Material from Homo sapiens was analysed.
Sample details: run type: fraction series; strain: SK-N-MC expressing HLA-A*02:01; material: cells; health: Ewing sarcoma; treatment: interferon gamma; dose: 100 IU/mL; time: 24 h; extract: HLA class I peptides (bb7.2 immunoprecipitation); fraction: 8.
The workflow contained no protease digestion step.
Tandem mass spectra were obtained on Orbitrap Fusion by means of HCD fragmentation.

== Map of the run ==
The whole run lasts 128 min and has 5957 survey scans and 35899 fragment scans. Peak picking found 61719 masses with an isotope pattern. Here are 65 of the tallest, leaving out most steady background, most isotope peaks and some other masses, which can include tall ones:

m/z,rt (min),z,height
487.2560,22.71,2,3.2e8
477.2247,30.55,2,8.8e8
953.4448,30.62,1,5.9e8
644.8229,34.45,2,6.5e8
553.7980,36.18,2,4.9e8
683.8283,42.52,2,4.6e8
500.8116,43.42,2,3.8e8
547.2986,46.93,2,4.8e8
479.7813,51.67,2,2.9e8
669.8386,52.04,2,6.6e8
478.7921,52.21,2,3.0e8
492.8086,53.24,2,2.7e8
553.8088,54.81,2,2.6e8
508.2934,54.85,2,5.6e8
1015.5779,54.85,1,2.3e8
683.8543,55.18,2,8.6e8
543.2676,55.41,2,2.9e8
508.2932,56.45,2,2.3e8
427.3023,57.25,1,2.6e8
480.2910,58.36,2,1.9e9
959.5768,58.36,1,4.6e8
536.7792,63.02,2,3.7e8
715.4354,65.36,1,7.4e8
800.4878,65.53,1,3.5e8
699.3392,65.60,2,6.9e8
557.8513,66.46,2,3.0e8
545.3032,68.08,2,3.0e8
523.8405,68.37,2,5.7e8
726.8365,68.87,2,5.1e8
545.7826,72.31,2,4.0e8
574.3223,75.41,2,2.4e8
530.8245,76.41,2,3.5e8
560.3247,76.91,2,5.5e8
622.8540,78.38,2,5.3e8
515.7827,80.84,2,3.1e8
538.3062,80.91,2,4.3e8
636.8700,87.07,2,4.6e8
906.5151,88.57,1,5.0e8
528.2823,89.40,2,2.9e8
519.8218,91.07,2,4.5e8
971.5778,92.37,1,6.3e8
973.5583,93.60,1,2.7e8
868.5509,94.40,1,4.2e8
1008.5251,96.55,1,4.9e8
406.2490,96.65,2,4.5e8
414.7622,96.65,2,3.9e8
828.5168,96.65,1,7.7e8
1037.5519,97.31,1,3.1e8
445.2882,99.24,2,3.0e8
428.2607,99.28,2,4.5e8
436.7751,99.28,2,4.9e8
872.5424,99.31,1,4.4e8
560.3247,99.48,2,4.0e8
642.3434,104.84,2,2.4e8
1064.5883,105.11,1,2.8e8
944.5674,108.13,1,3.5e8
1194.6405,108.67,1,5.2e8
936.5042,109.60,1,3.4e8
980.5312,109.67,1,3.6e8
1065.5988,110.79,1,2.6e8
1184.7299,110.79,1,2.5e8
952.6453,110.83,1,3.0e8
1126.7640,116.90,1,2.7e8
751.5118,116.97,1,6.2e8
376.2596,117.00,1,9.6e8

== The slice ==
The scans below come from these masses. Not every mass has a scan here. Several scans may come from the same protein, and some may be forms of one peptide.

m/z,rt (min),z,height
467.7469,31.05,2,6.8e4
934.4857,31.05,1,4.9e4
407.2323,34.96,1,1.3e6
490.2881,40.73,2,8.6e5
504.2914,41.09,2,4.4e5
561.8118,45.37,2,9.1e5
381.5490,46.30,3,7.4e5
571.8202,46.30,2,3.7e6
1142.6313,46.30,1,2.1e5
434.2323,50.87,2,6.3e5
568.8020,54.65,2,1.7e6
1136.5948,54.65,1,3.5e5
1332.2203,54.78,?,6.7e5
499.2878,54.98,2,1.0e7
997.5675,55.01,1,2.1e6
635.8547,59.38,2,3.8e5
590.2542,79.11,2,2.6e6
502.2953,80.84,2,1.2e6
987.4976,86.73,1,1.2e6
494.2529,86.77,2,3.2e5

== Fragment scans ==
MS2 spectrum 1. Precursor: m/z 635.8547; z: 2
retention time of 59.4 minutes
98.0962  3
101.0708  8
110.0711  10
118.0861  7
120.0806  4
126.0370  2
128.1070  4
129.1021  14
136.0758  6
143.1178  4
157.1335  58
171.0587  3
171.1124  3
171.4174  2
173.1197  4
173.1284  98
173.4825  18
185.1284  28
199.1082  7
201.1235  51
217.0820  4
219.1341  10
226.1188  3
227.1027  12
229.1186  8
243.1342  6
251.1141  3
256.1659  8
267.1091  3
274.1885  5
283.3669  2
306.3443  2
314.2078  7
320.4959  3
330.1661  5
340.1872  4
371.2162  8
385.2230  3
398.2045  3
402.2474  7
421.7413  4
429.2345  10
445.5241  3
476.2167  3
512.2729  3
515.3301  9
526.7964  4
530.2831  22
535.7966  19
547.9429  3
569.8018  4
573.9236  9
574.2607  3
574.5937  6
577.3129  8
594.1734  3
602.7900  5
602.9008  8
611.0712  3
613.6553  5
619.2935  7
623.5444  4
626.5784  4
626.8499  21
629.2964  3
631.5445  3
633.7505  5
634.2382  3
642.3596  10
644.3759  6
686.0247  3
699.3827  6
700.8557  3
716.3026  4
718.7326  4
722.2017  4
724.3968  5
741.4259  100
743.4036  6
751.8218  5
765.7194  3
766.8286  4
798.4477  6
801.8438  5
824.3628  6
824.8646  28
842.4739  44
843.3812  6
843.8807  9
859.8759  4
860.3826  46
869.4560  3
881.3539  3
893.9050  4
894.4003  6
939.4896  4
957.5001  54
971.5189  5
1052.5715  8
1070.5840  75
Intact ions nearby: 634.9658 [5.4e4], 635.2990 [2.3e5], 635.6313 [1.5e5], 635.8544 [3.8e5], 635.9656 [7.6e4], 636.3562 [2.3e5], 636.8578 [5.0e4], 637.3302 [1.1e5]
Assigned peaks: {"y1": 118.0861, "y2": 274.1885, "y3": 402.2474, "y4": 515.3301, "y5": 644.3759, "y6": 741.4259, "y6 2+": 371.2162, "y7": 842.4739, "y7 2+": 421.7413, "y8": 957.5001, "y9": 1070.5840, "y9 2+": 535.7966, "b2": 201.1235, "b3": 314.2078, "b4": 429.2345, "b5": 530.2831, "b8": 869.4560, "b10 2+": 577.3129, "y3-NH3": 385.2230, "y6-NH3": 724.3968, "y8-H2O": 939.4896, "y9-H2O": 1052.5715, "b5-H2O": 512.2729, "a2": 173.1284, "p-H2O 2+": 626.8499, "int TP-CO": 171.1124, "int TP": 199.1082, "int DT": 217.0820, "int PE": 227.1027, "int LD": 229.1186, "int EI": 243.1342, "int LDT": 330.1661, "int PEI": 340.1872, "Q immonium": 101.0708}
Top candidate: TVLDTPEIQRV
Reliability: near certain
From: Nebulin (NEB, P20929)

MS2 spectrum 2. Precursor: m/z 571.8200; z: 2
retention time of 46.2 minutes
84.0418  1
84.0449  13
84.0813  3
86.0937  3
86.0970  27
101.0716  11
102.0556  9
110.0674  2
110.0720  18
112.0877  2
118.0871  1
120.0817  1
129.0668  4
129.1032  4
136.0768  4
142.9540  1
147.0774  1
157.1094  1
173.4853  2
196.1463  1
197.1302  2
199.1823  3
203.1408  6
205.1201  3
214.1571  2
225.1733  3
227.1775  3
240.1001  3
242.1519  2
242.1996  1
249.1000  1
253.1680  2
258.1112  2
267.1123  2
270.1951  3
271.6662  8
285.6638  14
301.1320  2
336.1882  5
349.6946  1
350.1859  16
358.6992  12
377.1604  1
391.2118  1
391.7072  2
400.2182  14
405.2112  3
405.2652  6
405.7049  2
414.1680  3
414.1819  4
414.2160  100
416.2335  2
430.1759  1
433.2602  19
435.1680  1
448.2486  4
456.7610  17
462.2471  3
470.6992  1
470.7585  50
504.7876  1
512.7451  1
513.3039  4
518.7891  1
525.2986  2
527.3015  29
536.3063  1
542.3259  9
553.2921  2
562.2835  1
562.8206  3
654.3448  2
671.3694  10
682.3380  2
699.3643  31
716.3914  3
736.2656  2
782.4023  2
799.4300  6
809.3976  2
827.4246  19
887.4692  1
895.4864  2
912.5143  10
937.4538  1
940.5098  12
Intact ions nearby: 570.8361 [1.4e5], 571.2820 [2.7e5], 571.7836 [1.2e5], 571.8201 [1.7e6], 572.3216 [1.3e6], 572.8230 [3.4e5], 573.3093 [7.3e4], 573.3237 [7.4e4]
Assigned peaks: {"y2": 203.1408, "b2": 270.1951, "b3": 433.2602, "b4 2+": 285.6638, "b5": 699.3643, "b5 2+": 350.1859, "b6": 827.4246, "b6 2+": 414.2160, "b7": 940.5098, "b7 2+": 470.7585, "b8 2+": 527.3015, "b2-NH3": 253.1680, "b3-NH3": 416.2335, "b4-NH3": 553.2921, "b5-NH3": 682.3380, "b6-H2O 2+": 405.2112, "b6-NH3 2+": 405.7049, "b7-NH3 2+": 462.2471, "b8-NH3 2+": 518.7891, "a2": 242.1996, "a3": 405.2652, "a5": 671.3694, "a6": 799.4300, "a7": 912.5143, "p-H2O 2+": 562.8206, "int LL-CO": 199.1823, "int QL-CO": 214.1571, "int LL": 227.1775, "int EQ-H2O": 240.1001, "int QL": 242.1519, "int HE-H2O": 249.1000, "int EQ": 258.1112, "int HE": 267.1123, "int YH": 301.1320, "int YHE": 430.1759, "E-H2O immonium": 84.0449, "L/I immonium": 86.0970, "Q immonium": 101.0716, "E immonium": 102.0556, "H immonium": 110.0720, "R-NH3 immonium": 112.0877, "Y immonium": 136.0768}
Top candidate: RLYHEQLLA
Reliability: near certain
From: Consortin (CNST, Q6PJW8)

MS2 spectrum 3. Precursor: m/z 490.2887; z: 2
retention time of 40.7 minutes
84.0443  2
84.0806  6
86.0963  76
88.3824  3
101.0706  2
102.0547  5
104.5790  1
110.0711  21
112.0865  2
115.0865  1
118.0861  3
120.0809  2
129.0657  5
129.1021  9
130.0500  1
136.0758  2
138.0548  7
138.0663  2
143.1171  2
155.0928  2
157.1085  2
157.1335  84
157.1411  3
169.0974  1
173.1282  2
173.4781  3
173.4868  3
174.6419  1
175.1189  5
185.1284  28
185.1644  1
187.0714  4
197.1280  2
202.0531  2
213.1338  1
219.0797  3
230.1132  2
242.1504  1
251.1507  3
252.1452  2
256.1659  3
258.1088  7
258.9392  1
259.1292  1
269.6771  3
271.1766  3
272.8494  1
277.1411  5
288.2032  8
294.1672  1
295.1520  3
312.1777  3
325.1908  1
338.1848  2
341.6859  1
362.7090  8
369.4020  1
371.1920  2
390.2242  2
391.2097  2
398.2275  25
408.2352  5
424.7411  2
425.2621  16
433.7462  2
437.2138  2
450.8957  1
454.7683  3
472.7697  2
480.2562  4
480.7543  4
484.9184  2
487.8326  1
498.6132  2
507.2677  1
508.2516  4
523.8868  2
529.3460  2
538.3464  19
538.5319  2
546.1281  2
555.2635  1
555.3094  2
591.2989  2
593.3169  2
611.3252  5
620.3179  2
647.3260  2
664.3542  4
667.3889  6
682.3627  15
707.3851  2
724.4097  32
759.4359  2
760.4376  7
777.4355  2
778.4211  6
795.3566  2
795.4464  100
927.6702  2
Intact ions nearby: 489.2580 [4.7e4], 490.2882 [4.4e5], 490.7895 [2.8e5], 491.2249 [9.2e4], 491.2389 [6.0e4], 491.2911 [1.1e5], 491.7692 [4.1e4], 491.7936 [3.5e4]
Assigned peaks: {"y2": 288.2032, "y3": 425.2621, "y4": 538.3464, "y4 2+": 269.6771, "y5": 667.3889, "y6": 724.4097, "y6 2+": 362.7090, "y7": 795.4464, "y7 2+": 398.2275, "y8 2+": 454.7683, "b2": 185.1284, "b3": 256.1659, "b6": 555.3094, "b8 2+": 424.7411, "y2-NH3": 271.1766, "y3-NH3": 408.2352, "y5-H2O 2+": 325.1908, "y6-NH3": 707.3851, "y7-H2O": 777.4355, "y7-NH3": 778.4211, "a2": 157.1335, "int AG-CO": 101.0706, "int AG": 129.0657, "int GE": 187.0714, "int IAG": 242.1504, "int LH": 251.1507, "int AGE": 258.1088, "int HR": 294.1672, "int IAGE": 371.1920, "int GELH": 437.2138, "E-H2O immonium": 84.0443, "L/I immonium": 86.0963, "E immonium": 102.0547, "H immonium": 110.0711, "R-NH3 immonium": 112.0865}
Top candidate: AIAGELHRL
Reliability: near certain
From: ATP-binding cassette sub-family C member 10 (ABCC10, Q5T3U5)

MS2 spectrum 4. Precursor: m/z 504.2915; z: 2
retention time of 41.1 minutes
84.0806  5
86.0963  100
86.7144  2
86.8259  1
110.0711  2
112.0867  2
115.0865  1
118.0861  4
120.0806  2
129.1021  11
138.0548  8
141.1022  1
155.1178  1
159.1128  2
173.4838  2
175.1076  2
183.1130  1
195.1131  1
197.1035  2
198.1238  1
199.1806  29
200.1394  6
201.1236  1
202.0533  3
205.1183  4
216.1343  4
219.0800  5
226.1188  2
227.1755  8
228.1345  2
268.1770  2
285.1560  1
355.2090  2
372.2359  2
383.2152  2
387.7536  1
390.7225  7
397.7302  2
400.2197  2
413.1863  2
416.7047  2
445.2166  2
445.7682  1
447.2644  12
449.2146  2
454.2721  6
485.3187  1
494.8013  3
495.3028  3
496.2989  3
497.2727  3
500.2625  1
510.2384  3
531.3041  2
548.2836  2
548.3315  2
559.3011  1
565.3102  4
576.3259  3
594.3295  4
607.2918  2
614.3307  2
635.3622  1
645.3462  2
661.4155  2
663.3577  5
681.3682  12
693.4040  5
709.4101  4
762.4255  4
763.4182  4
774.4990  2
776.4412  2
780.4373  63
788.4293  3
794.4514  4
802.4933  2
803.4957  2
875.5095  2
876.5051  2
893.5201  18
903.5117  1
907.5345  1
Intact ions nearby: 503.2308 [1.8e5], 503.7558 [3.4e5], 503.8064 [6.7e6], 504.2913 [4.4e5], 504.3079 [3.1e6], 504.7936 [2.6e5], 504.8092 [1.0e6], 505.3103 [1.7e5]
Assigned peaks: {"y3": 383.2152, "y4": 496.2989, "y6": 709.4101, "y6 2+": 355.2090, "y8 2+": 447.2644, "b2": 228.1345, "b7": 762.4255, "y7-NH3": 763.4182, "y8-NH3": 876.5051, "a2": 200.1394, "int ANV": 285.1560, "L/I immonium": 86.0963, "H immonium": 110.0711, "R-NH3 immonium": 112.0867}
Top candidate: NLANVLHRA
Reliability: near certain
From: Tetratricopeptide repeat protein 17 (TTC17, Q96AE7)
Further peaks fit a co-eluting peptide: AM[Oxidation]PPPPPQGV (2+, m/z 503.76): y1 118.0861, y2 175.1076, b2 219.0800, y4 400.2197, b4 413.1863, y5 497.2727, b5 510.2384, b6 607.2918, y8 788.4293

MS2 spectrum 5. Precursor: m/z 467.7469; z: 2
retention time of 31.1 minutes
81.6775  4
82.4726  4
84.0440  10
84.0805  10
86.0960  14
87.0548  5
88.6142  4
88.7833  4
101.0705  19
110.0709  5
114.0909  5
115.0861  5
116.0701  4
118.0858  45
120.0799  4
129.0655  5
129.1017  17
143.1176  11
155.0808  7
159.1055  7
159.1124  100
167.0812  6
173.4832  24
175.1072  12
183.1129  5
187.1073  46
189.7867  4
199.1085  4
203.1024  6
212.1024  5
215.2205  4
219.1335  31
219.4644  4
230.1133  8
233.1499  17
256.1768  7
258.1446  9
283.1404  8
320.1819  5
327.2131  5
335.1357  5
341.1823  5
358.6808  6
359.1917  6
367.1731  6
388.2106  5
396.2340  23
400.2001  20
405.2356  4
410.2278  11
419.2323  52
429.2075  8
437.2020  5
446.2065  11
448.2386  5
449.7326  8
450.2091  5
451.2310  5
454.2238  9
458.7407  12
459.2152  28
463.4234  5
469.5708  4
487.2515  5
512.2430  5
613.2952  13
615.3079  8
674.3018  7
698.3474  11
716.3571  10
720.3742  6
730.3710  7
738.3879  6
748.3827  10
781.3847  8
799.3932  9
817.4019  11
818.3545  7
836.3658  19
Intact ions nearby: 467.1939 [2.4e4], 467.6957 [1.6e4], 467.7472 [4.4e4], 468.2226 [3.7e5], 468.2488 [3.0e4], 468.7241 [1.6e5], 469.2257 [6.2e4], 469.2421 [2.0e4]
Assigned peaks: {"y1": 118.0858, "y2": 219.1335, "y3": 320.1819, "y4": 448.2386, "y7": 748.3827, "b2": 187.1073, "b3": 258.1446, "b4": 359.1917, "b5": 487.2515, "b6": 615.3079, "b7": 716.3571, "b8": 817.4019, "y7-H2O": 730.3710, "b4-H2O": 341.1823, "b7-H2O": 698.3474, "b8-H2O": 799.3932, "a2": 159.1124, "p-H2O 2+": 458.7407, "int ATQQ": 429.2075, "int TQQT": 459.2152, "Q-NH3 immonium": 84.0440, "Q immonium": 101.0705}
Top candidate: SVATQQTTV
Reliability: near certain
From: Nebulin (NEB, P20929)

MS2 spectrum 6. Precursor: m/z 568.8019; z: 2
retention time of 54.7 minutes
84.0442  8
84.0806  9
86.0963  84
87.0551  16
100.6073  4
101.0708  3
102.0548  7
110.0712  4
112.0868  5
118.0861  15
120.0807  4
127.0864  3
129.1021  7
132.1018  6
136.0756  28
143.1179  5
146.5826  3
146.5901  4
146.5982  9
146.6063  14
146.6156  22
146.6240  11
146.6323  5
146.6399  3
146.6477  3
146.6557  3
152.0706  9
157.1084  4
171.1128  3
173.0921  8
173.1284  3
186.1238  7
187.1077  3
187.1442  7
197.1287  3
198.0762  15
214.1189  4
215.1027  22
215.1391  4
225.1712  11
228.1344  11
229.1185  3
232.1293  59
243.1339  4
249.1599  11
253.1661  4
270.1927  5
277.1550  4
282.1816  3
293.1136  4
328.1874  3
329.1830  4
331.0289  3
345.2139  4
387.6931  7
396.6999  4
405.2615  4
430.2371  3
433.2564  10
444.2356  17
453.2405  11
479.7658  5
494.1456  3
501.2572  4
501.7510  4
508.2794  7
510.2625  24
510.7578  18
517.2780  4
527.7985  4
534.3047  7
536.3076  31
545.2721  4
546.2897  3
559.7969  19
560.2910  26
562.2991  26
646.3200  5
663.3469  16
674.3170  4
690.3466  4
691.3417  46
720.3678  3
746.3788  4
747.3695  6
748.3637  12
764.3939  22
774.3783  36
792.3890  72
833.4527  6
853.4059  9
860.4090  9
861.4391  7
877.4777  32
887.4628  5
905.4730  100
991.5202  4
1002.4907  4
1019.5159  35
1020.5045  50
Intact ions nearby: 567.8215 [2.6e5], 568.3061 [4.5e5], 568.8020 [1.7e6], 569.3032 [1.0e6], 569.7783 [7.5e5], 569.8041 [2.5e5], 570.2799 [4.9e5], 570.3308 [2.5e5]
Assigned peaks: {"y1": 118.0861, "y2": 232.1293, "y3": 345.2139, "b2": 270.1927, "b3": 433.2564, "b4": 562.2991, "b5": 691.3417, "b6": 792.3890, "b6 2+": 396.6999, "b7": 905.4730, "b7 2+": 453.2405, "b8": 1019.5159, "b8 2+": 510.2625, "y2-H2O": 214.1189, "y2-NH3": 215.1027, "y3-NH3": 328.1874, "b2-NH3": 253.1661, "b4-NH3": 545.2721, "b5-NH3": 674.3170, "b6-H2O": 774.3783, "b6-H2O 2+": 387.6931, "b7-H2O": 887.4628, "b7-H2O 2+": 444.2356, "b8-NH3": 1002.4907, "b8-H2O 2+": 501.2572, "b8-NH3 2+": 501.7510, "a3": 405.2615, "a4": 534.3047, "a5": 663.3469, "a6": 764.3939, "a7": 877.4777, "a8": 991.5202, "p-H2O 2+": 559.7969, "p-NH3 2+": 560.2910, "int TL-CO": 187.1442, "int TL-H2O": 197.1287, "int TL": 215.1391, "int LN": 228.1344, "int IY-CO": 249.1599, "int IY": 277.1550, "int YE": 293.1136, "int TLN": 329.1830, "E-H2O immonium": 84.0442, "L/I immonium": 86.0963, "N immonium": 87.0551, "E immonium": 102.0548, "R-NH3 immonium": 112.0868, "Y immonium": 136.0756}
Top candidate: RIYEETLNV
Reliability: near certain
From: BTB/POZ domain-containing adapter for CUL3-mediated RhoA degradation protein 2 (TNFAIP1, Q13829)

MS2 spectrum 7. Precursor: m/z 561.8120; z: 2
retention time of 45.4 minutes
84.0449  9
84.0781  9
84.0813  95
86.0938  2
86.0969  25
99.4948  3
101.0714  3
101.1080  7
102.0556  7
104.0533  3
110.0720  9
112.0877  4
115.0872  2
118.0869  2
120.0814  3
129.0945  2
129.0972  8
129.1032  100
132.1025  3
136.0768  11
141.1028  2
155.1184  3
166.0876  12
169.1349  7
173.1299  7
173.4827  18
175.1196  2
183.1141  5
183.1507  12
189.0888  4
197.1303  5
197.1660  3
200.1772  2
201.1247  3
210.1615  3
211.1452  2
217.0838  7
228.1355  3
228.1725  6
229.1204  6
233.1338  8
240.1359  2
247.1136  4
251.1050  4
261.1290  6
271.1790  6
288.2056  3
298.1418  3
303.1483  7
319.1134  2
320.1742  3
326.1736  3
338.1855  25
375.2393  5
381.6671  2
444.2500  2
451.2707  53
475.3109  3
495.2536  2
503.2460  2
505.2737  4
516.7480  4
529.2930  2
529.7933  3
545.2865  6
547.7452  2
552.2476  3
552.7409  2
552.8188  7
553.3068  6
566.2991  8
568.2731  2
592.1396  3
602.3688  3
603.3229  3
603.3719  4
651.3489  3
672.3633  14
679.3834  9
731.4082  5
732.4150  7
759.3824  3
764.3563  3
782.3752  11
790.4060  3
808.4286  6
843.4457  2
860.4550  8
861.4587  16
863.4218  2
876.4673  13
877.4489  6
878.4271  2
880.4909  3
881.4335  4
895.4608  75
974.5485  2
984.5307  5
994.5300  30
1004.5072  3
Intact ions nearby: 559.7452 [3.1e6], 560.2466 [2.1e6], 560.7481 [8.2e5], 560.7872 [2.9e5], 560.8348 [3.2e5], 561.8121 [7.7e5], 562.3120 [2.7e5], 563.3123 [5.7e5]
Assigned peaks: {"y1": 132.1025, "y2": 288.2056, "y3": 451.2707, "y4": 566.2991, "y5": 679.3834, "y6": 808.4286, "y7": 895.4608, "y8": 994.5300, "b2": 228.1725, "b4": 444.2500, "b6": 672.3633, "y2-NH3": 271.1790, "y7-H2O": 877.4489, "y7-NH3": 878.4271, "b2-H2O": 210.1615, "b2-NH3": 211.1452, "a1": 101.1080, "a2": 200.1772, "p-NH3 2+": 553.3068, "E-H2O immonium": 84.0449, "K-NH3 immonium": 84.0813, "L/I immonium": 86.0969, "E immonium": 102.0556, "R-NH3 immonium": 112.0877, "Y immonium": 136.0768}
Top candidate: KVSEIDYRL
Reliability: near certain
From: Nebulin (NEB, P20929)

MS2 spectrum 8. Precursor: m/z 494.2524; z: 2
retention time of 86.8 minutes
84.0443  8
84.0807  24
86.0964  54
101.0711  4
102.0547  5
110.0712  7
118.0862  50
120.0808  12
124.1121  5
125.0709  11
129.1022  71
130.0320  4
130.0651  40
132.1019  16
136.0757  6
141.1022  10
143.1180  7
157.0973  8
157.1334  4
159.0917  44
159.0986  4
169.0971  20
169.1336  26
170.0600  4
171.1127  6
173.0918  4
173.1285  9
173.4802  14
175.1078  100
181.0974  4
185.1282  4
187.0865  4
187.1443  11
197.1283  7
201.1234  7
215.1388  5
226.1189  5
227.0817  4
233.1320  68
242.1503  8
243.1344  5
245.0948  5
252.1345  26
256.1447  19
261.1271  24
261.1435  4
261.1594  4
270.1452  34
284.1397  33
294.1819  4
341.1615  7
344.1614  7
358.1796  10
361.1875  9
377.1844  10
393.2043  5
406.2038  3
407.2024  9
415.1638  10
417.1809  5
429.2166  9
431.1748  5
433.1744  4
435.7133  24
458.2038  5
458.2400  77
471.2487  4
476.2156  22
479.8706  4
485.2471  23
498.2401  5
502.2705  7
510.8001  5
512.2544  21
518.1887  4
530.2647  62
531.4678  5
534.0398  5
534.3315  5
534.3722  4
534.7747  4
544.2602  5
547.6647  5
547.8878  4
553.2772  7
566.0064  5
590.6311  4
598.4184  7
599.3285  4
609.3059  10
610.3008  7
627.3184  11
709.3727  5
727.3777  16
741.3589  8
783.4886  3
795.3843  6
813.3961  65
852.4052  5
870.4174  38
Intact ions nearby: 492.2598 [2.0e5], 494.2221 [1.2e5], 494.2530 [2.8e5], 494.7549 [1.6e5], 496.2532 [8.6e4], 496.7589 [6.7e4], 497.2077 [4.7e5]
Assigned peaks: {"y1": 118.0862, "y2": 175.1078, "y3": 361.1875, "y4": 458.2400, "y7": 727.3777, "b2": 261.1271, "b3": 358.1796, "b4": 429.2166, "b5": 530.2647, "b6": 627.3184, "b7": 813.3961, "b8": 870.4174, "y2-H2O": 157.0973, "y7-H2O": 709.3727, "b2-CH4SO": 197.1283, "b3-CH4SO": 294.1819, "b5-H2O": 512.2544, "b6-H2O": 609.3059, "b7-H2O": 795.3843, "b8-H2O": 852.4052, "a2": 233.1320, "a5": 502.2705, "p-H2O 2+": 485.2471, "int PA-CO": 141.1022, "int PA": 169.0971, "int AT": 173.0918, "int PAT-H2O": 252.1345, "int PW-CO": 256.1447, "int PAT": 270.1452, "int PW": 284.1397, "int PWG": 341.1615, "int PATPW": 553.2772, "int PATPWG": 610.3008, "L/I immonium": 86.0964, "W immonium": 159.0917}
Top candidate: M[Oxidation]LPATPWGV
Reliability: near certain
From: Bifunctional methylenetetrahydrofolate dehydrogenase/cyclohydrolase, mitochondrial (MTHFD2, P13995)

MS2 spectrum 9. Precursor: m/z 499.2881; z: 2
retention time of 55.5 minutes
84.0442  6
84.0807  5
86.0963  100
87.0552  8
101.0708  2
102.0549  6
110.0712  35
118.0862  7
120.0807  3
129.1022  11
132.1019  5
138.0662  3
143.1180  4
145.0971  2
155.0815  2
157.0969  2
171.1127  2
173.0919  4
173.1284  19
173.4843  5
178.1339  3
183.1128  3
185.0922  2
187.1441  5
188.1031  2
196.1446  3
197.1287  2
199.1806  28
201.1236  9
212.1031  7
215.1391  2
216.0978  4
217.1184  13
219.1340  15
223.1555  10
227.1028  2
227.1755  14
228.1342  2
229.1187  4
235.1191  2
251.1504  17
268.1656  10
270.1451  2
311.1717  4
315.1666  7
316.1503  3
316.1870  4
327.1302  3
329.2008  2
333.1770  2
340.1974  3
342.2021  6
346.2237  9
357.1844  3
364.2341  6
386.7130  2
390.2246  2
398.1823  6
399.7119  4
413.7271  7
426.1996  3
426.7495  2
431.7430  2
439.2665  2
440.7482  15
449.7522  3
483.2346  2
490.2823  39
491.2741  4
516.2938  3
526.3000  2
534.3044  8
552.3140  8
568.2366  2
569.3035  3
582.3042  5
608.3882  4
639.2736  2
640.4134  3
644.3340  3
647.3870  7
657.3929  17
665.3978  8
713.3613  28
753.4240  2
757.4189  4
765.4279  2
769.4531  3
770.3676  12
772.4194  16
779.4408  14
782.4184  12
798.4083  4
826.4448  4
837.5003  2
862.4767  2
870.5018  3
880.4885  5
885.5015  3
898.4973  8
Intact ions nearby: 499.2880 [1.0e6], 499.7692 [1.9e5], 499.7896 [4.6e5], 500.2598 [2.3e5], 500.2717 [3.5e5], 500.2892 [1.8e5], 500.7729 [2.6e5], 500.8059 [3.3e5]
Assigned peaks: {"y1": 118.0862, "y2": 219.1340, "y3": 333.1770, "b2": 251.1504, "b3": 364.2341, "b5": 552.3140, "b6": 665.3978, "b7": 779.4408, "b7 2+": 390.2246, "b8": 880.4885, "b8 2+": 440.7482, "y2-H2O": 201.1236, "y3-H2O": 315.1666, "y3-NH3": 316.1503, "b3-H2O": 346.2237, "b5-H2O": 534.3044, "b6-H2O": 647.3870, "b8-H2O": 862.4767, "b8-H2O 2+": 431.7430, "a2": 223.1555, "p-H2O 2+": 490.2823, "int TI-CO": 187.1441, "int NT-CO": 188.1031, "int TI-H2O": 197.1287, "int TI": 215.1391, "int NT": 216.0978, "int IN": 228.1342, "L/I immonium": 86.0963, "N immonium": 87.0552, "H immonium": 110.0712}
Top candidate: HLISTINTV
Reliability: near certain
From: ATP-dependent DNA helicase DDX31 (DDX31, Q9H8H2)
Further peaks fit a co-eluting peptide: LLDPNVKSI (2+, m/z 499.80): y1 132.1019, b2 227.1755, b3 342.2021, y6 657.3929, y7 772.4194, y8 885.5015

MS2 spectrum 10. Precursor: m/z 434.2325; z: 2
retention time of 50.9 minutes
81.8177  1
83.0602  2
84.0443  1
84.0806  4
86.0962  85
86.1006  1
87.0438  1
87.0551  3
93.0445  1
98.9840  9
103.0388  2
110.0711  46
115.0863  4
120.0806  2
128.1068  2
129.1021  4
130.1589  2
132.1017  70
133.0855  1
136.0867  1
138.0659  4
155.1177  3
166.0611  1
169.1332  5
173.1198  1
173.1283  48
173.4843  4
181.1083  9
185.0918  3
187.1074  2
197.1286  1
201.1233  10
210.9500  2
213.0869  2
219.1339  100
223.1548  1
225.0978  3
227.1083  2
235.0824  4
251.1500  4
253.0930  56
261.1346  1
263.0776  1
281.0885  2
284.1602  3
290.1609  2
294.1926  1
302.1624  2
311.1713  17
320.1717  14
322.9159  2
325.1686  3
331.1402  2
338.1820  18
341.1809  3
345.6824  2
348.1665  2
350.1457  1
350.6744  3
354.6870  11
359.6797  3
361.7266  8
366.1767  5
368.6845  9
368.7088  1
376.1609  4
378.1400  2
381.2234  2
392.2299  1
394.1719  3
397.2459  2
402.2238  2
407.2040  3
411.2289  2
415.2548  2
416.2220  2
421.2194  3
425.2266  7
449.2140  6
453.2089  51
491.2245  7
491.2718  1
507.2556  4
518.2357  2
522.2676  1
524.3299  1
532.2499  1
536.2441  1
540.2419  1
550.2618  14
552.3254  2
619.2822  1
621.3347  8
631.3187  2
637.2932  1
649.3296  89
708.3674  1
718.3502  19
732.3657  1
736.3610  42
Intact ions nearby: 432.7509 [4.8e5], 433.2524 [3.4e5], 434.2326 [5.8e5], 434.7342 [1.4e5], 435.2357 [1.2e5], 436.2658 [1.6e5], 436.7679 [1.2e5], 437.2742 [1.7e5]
Assigned peaks: {"y1": 132.1017, "y2": 219.1339, "y4": 415.2548, "b2": 201.1233, "b3": 338.1820, "b4": 453.2089, "b4 2+": 227.1083, "b5": 550.2618, "b6": 649.3296, "b6 2+": 325.1686, "b7": 736.3610, "b7 2+": 368.6845, "y4-H2O": 397.2459, "b3-H2O": 320.1717, "b5-H2O": 532.2499, "b6-H2O": 631.3187, "b7-H2O": 718.3502, "b7-H2O 2+": 359.6797, "a2": 173.1283, "a5": 522.2676, "a6": 621.3347, "a7": 708.3674, "p-H2O 2+": 425.2266, "int PV-CO": 169.1332, "int DP-CO": 185.0918, "int VS": 187.1074, "int PV": 197.1286, "int DP": 213.0869, "int LH-CO": 223.1548, "int HD-CO": 225.0978, "int LH": 251.1500, "int HD": 253.0930, "int PVS": 284.1602, "int HDP": 350.1457, "int LHD": 366.1767, "int HDPV": 449.2140, "L/I immonium": 86.0962, "H immonium": 110.0711}
Top candidate: SLHDPVSI
Reliability: very likely
From: ATP-dependent DNA helicase DDX31 (DDX31, Q9H8H2)

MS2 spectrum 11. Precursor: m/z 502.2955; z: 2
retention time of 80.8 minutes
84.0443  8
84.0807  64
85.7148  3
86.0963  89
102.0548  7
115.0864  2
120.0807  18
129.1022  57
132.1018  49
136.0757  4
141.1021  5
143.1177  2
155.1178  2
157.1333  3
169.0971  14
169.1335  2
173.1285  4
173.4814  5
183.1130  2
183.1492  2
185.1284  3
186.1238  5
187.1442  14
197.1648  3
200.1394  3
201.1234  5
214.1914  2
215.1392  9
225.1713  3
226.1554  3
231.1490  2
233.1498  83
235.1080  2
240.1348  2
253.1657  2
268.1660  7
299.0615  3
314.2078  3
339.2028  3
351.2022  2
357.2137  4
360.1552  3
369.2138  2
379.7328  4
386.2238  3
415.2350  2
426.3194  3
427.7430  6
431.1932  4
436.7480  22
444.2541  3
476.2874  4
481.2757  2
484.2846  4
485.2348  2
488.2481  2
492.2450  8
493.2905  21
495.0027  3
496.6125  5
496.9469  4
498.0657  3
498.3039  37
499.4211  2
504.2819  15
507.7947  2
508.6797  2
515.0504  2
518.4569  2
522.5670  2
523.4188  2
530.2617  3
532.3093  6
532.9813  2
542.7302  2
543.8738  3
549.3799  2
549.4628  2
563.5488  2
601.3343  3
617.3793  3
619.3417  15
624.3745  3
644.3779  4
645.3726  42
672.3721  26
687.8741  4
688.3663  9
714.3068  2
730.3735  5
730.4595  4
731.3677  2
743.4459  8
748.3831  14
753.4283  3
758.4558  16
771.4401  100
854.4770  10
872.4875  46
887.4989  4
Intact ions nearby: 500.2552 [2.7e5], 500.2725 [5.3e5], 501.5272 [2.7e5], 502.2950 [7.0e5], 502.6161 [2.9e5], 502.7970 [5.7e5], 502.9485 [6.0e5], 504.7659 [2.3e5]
Assigned peaks: {"y1": 132.1018, "y2": 233.1498, "b3": 357.2137, "b4": 504.2819, "b5": 601.3343, "b6": 672.3721, "b7": 771.4401, "b7 2+": 386.2238, "b8": 872.4875, "b8 2+": 436.7480, "y2-H2O": 215.1392, "y3-H2O": 314.2078, "b3-H2O": 339.2028, "b7-H2O": 753.4283, "b8-H2O": 854.4770, "b8-H2O 2+": 427.7430, "a2": 214.1914, "a4": 476.2874, "a6": 644.3779, "a7": 743.4459, "p-H2O 2+": 493.2905, "int PA-CO": 141.1021, "int PA": 169.0971, "int VT-CO": 173.1285, "int VT-H2O": 183.1130, "int VT": 201.1234, "int PAV": 268.1660, "int DFP": 360.1552, "int PAVT": 369.2138, "int FPAV": 415.2350, "int DFPA": 431.1932, "K-NH3 immonium": 84.0807, "L/I immonium": 86.0963, "F immonium": 120.0807}
Top candidate: KLDFPAVTI
Reliability: near certain
From: Epithelial sodium channel subunit gamma (SCNN1G, P51170)

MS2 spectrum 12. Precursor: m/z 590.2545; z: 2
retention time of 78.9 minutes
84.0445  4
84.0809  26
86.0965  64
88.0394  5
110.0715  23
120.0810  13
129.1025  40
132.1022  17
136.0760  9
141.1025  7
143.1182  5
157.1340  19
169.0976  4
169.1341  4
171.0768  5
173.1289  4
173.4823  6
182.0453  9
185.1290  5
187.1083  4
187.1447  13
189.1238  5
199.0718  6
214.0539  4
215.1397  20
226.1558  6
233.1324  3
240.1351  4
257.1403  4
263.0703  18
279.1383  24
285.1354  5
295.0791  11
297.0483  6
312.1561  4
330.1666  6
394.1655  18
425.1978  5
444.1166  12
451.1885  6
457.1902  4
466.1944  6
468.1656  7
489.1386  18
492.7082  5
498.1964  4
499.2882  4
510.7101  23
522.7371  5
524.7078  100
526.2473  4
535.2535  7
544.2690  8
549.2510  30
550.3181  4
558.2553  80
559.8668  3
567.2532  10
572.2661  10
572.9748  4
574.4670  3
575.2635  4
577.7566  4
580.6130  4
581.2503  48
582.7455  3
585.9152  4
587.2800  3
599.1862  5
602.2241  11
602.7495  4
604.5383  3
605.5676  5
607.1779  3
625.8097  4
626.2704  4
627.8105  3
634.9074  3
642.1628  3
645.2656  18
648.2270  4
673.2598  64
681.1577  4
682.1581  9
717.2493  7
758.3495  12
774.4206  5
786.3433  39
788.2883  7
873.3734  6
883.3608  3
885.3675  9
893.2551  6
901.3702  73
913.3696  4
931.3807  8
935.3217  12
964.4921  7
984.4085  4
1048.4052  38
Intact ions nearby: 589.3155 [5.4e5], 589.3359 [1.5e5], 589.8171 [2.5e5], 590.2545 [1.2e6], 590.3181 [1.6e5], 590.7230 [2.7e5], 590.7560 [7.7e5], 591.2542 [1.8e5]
Assigned peaks: none
Top candidate: not identified

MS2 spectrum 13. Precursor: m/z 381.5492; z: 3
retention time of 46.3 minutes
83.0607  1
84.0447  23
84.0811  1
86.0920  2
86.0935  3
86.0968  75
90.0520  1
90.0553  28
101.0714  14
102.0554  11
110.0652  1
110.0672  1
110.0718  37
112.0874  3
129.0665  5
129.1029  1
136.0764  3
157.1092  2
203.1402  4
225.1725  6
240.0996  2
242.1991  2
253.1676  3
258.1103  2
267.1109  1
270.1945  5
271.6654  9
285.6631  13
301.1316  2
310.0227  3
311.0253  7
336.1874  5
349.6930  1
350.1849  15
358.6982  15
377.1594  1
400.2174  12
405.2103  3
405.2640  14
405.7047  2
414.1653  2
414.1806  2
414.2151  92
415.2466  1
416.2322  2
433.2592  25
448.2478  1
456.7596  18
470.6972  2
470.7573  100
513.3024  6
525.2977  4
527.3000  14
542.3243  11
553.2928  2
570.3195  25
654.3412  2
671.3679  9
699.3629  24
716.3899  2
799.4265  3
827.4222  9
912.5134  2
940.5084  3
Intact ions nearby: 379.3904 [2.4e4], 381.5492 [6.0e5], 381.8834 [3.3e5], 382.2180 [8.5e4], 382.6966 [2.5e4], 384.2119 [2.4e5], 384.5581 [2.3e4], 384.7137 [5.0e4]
Same neutral mass as scan 2, in a different charge state and at about the same time. Recurring here: scan 2's b5, b5 2+, b6, b6 2+, b7, b7 2+, b8 2+ and y2.
Assigned peaks: {"y1": 90.0553, "y2": 203.1402, "b2": 270.1945, "b3": 433.2592, "b4": 570.3195, "b4 2+": 285.6631, "b5": 699.3629, "b5 2+": 350.1849, "b6": 827.4222, "b6 2+": 414.2151, "b7": 940.5084, "b7 2+": 470.7573, "b8 2+": 527.3000, "b2-NH3": 253.1676, "b3-H2O": 415.2466, "b3-NH3": 416.2322, "b4-NH3": 553.2928, "b6-H2O 2+": 405.2103, "b6-NH3 2+": 405.7047, "a2": 242.1991, "a3": 405.2640, "a4": 542.3243, "a5": 671.3679, "a6": 799.4265, "a7": 912.5134, "int EQ-H2O": 240.0996, "int EQ": 258.1103, "int HE": 267.1109, "int YH": 301.1316, "E-H2O immonium": 84.0447, "L/I immonium": 86.0968, "Q immonium": 101.0714, "E immonium": 102.0554, "H immonium": 110.0718, "R-NH3 immonium": 112.0874, "Y immonium": 136.0764}
Top candidate: RLYHEQLLA
Reliability: near certain
From: Consortin (CNST, Q6PJW8)

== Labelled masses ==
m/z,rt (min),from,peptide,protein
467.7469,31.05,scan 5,SVATQQTTV,NEB
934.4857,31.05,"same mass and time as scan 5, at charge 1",SVATQQTTV,NEB
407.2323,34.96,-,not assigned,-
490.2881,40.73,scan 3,AIAGELHRL,ABCC10
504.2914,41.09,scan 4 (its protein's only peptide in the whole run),NLANVLHRA,TTC17 (rests on one peptide)
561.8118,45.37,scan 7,KVSEIDYRL,NEB
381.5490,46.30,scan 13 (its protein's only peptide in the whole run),RLYHEQLLA,CNST (rests on one peptide)
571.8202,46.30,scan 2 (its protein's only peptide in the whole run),RLYHEQLLA,CNST (rests on one peptide)
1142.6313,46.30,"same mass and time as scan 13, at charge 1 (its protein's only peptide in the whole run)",RLYHEQLLA,CNST (rests on one peptide)
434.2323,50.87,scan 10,SLHDPVSI,DDX31
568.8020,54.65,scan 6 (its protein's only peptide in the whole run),RIYEETLNV,TNFAIP1 (rests on one peptide)
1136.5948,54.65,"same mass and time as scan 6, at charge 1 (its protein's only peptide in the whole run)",RIYEETLNV,TNFAIP1 (rests on one peptide)
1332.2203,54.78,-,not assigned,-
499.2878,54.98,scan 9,HLISTINTV,DDX31
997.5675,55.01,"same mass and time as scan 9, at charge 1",HLISTINTV,DDX31
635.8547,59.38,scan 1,TVLDTPEIQRV,NEB
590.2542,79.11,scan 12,not assigned,-
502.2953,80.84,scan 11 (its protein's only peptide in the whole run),KLDFPAVTI,SCNN1G (rests on one peptide)
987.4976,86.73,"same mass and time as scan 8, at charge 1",M[Oxidation]LPATPWGV,MTHFD2
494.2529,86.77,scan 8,M[Oxidation]LPATPWGV,MTHFD2

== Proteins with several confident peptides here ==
- Scans 1, 5 and 7: 3 peptides of Nebulin (NEB, P20929). These scans cover residues 6508-6516, 7798-7808 and 8449-8457 of its 8525 residues.
- Scans 9 and 10: 2 peptides of ATP-dependent DNA helicase DDX31 (DDX31, Q9H8H2). These scans cover residues 240-248 and 436-443 of its 851 residues.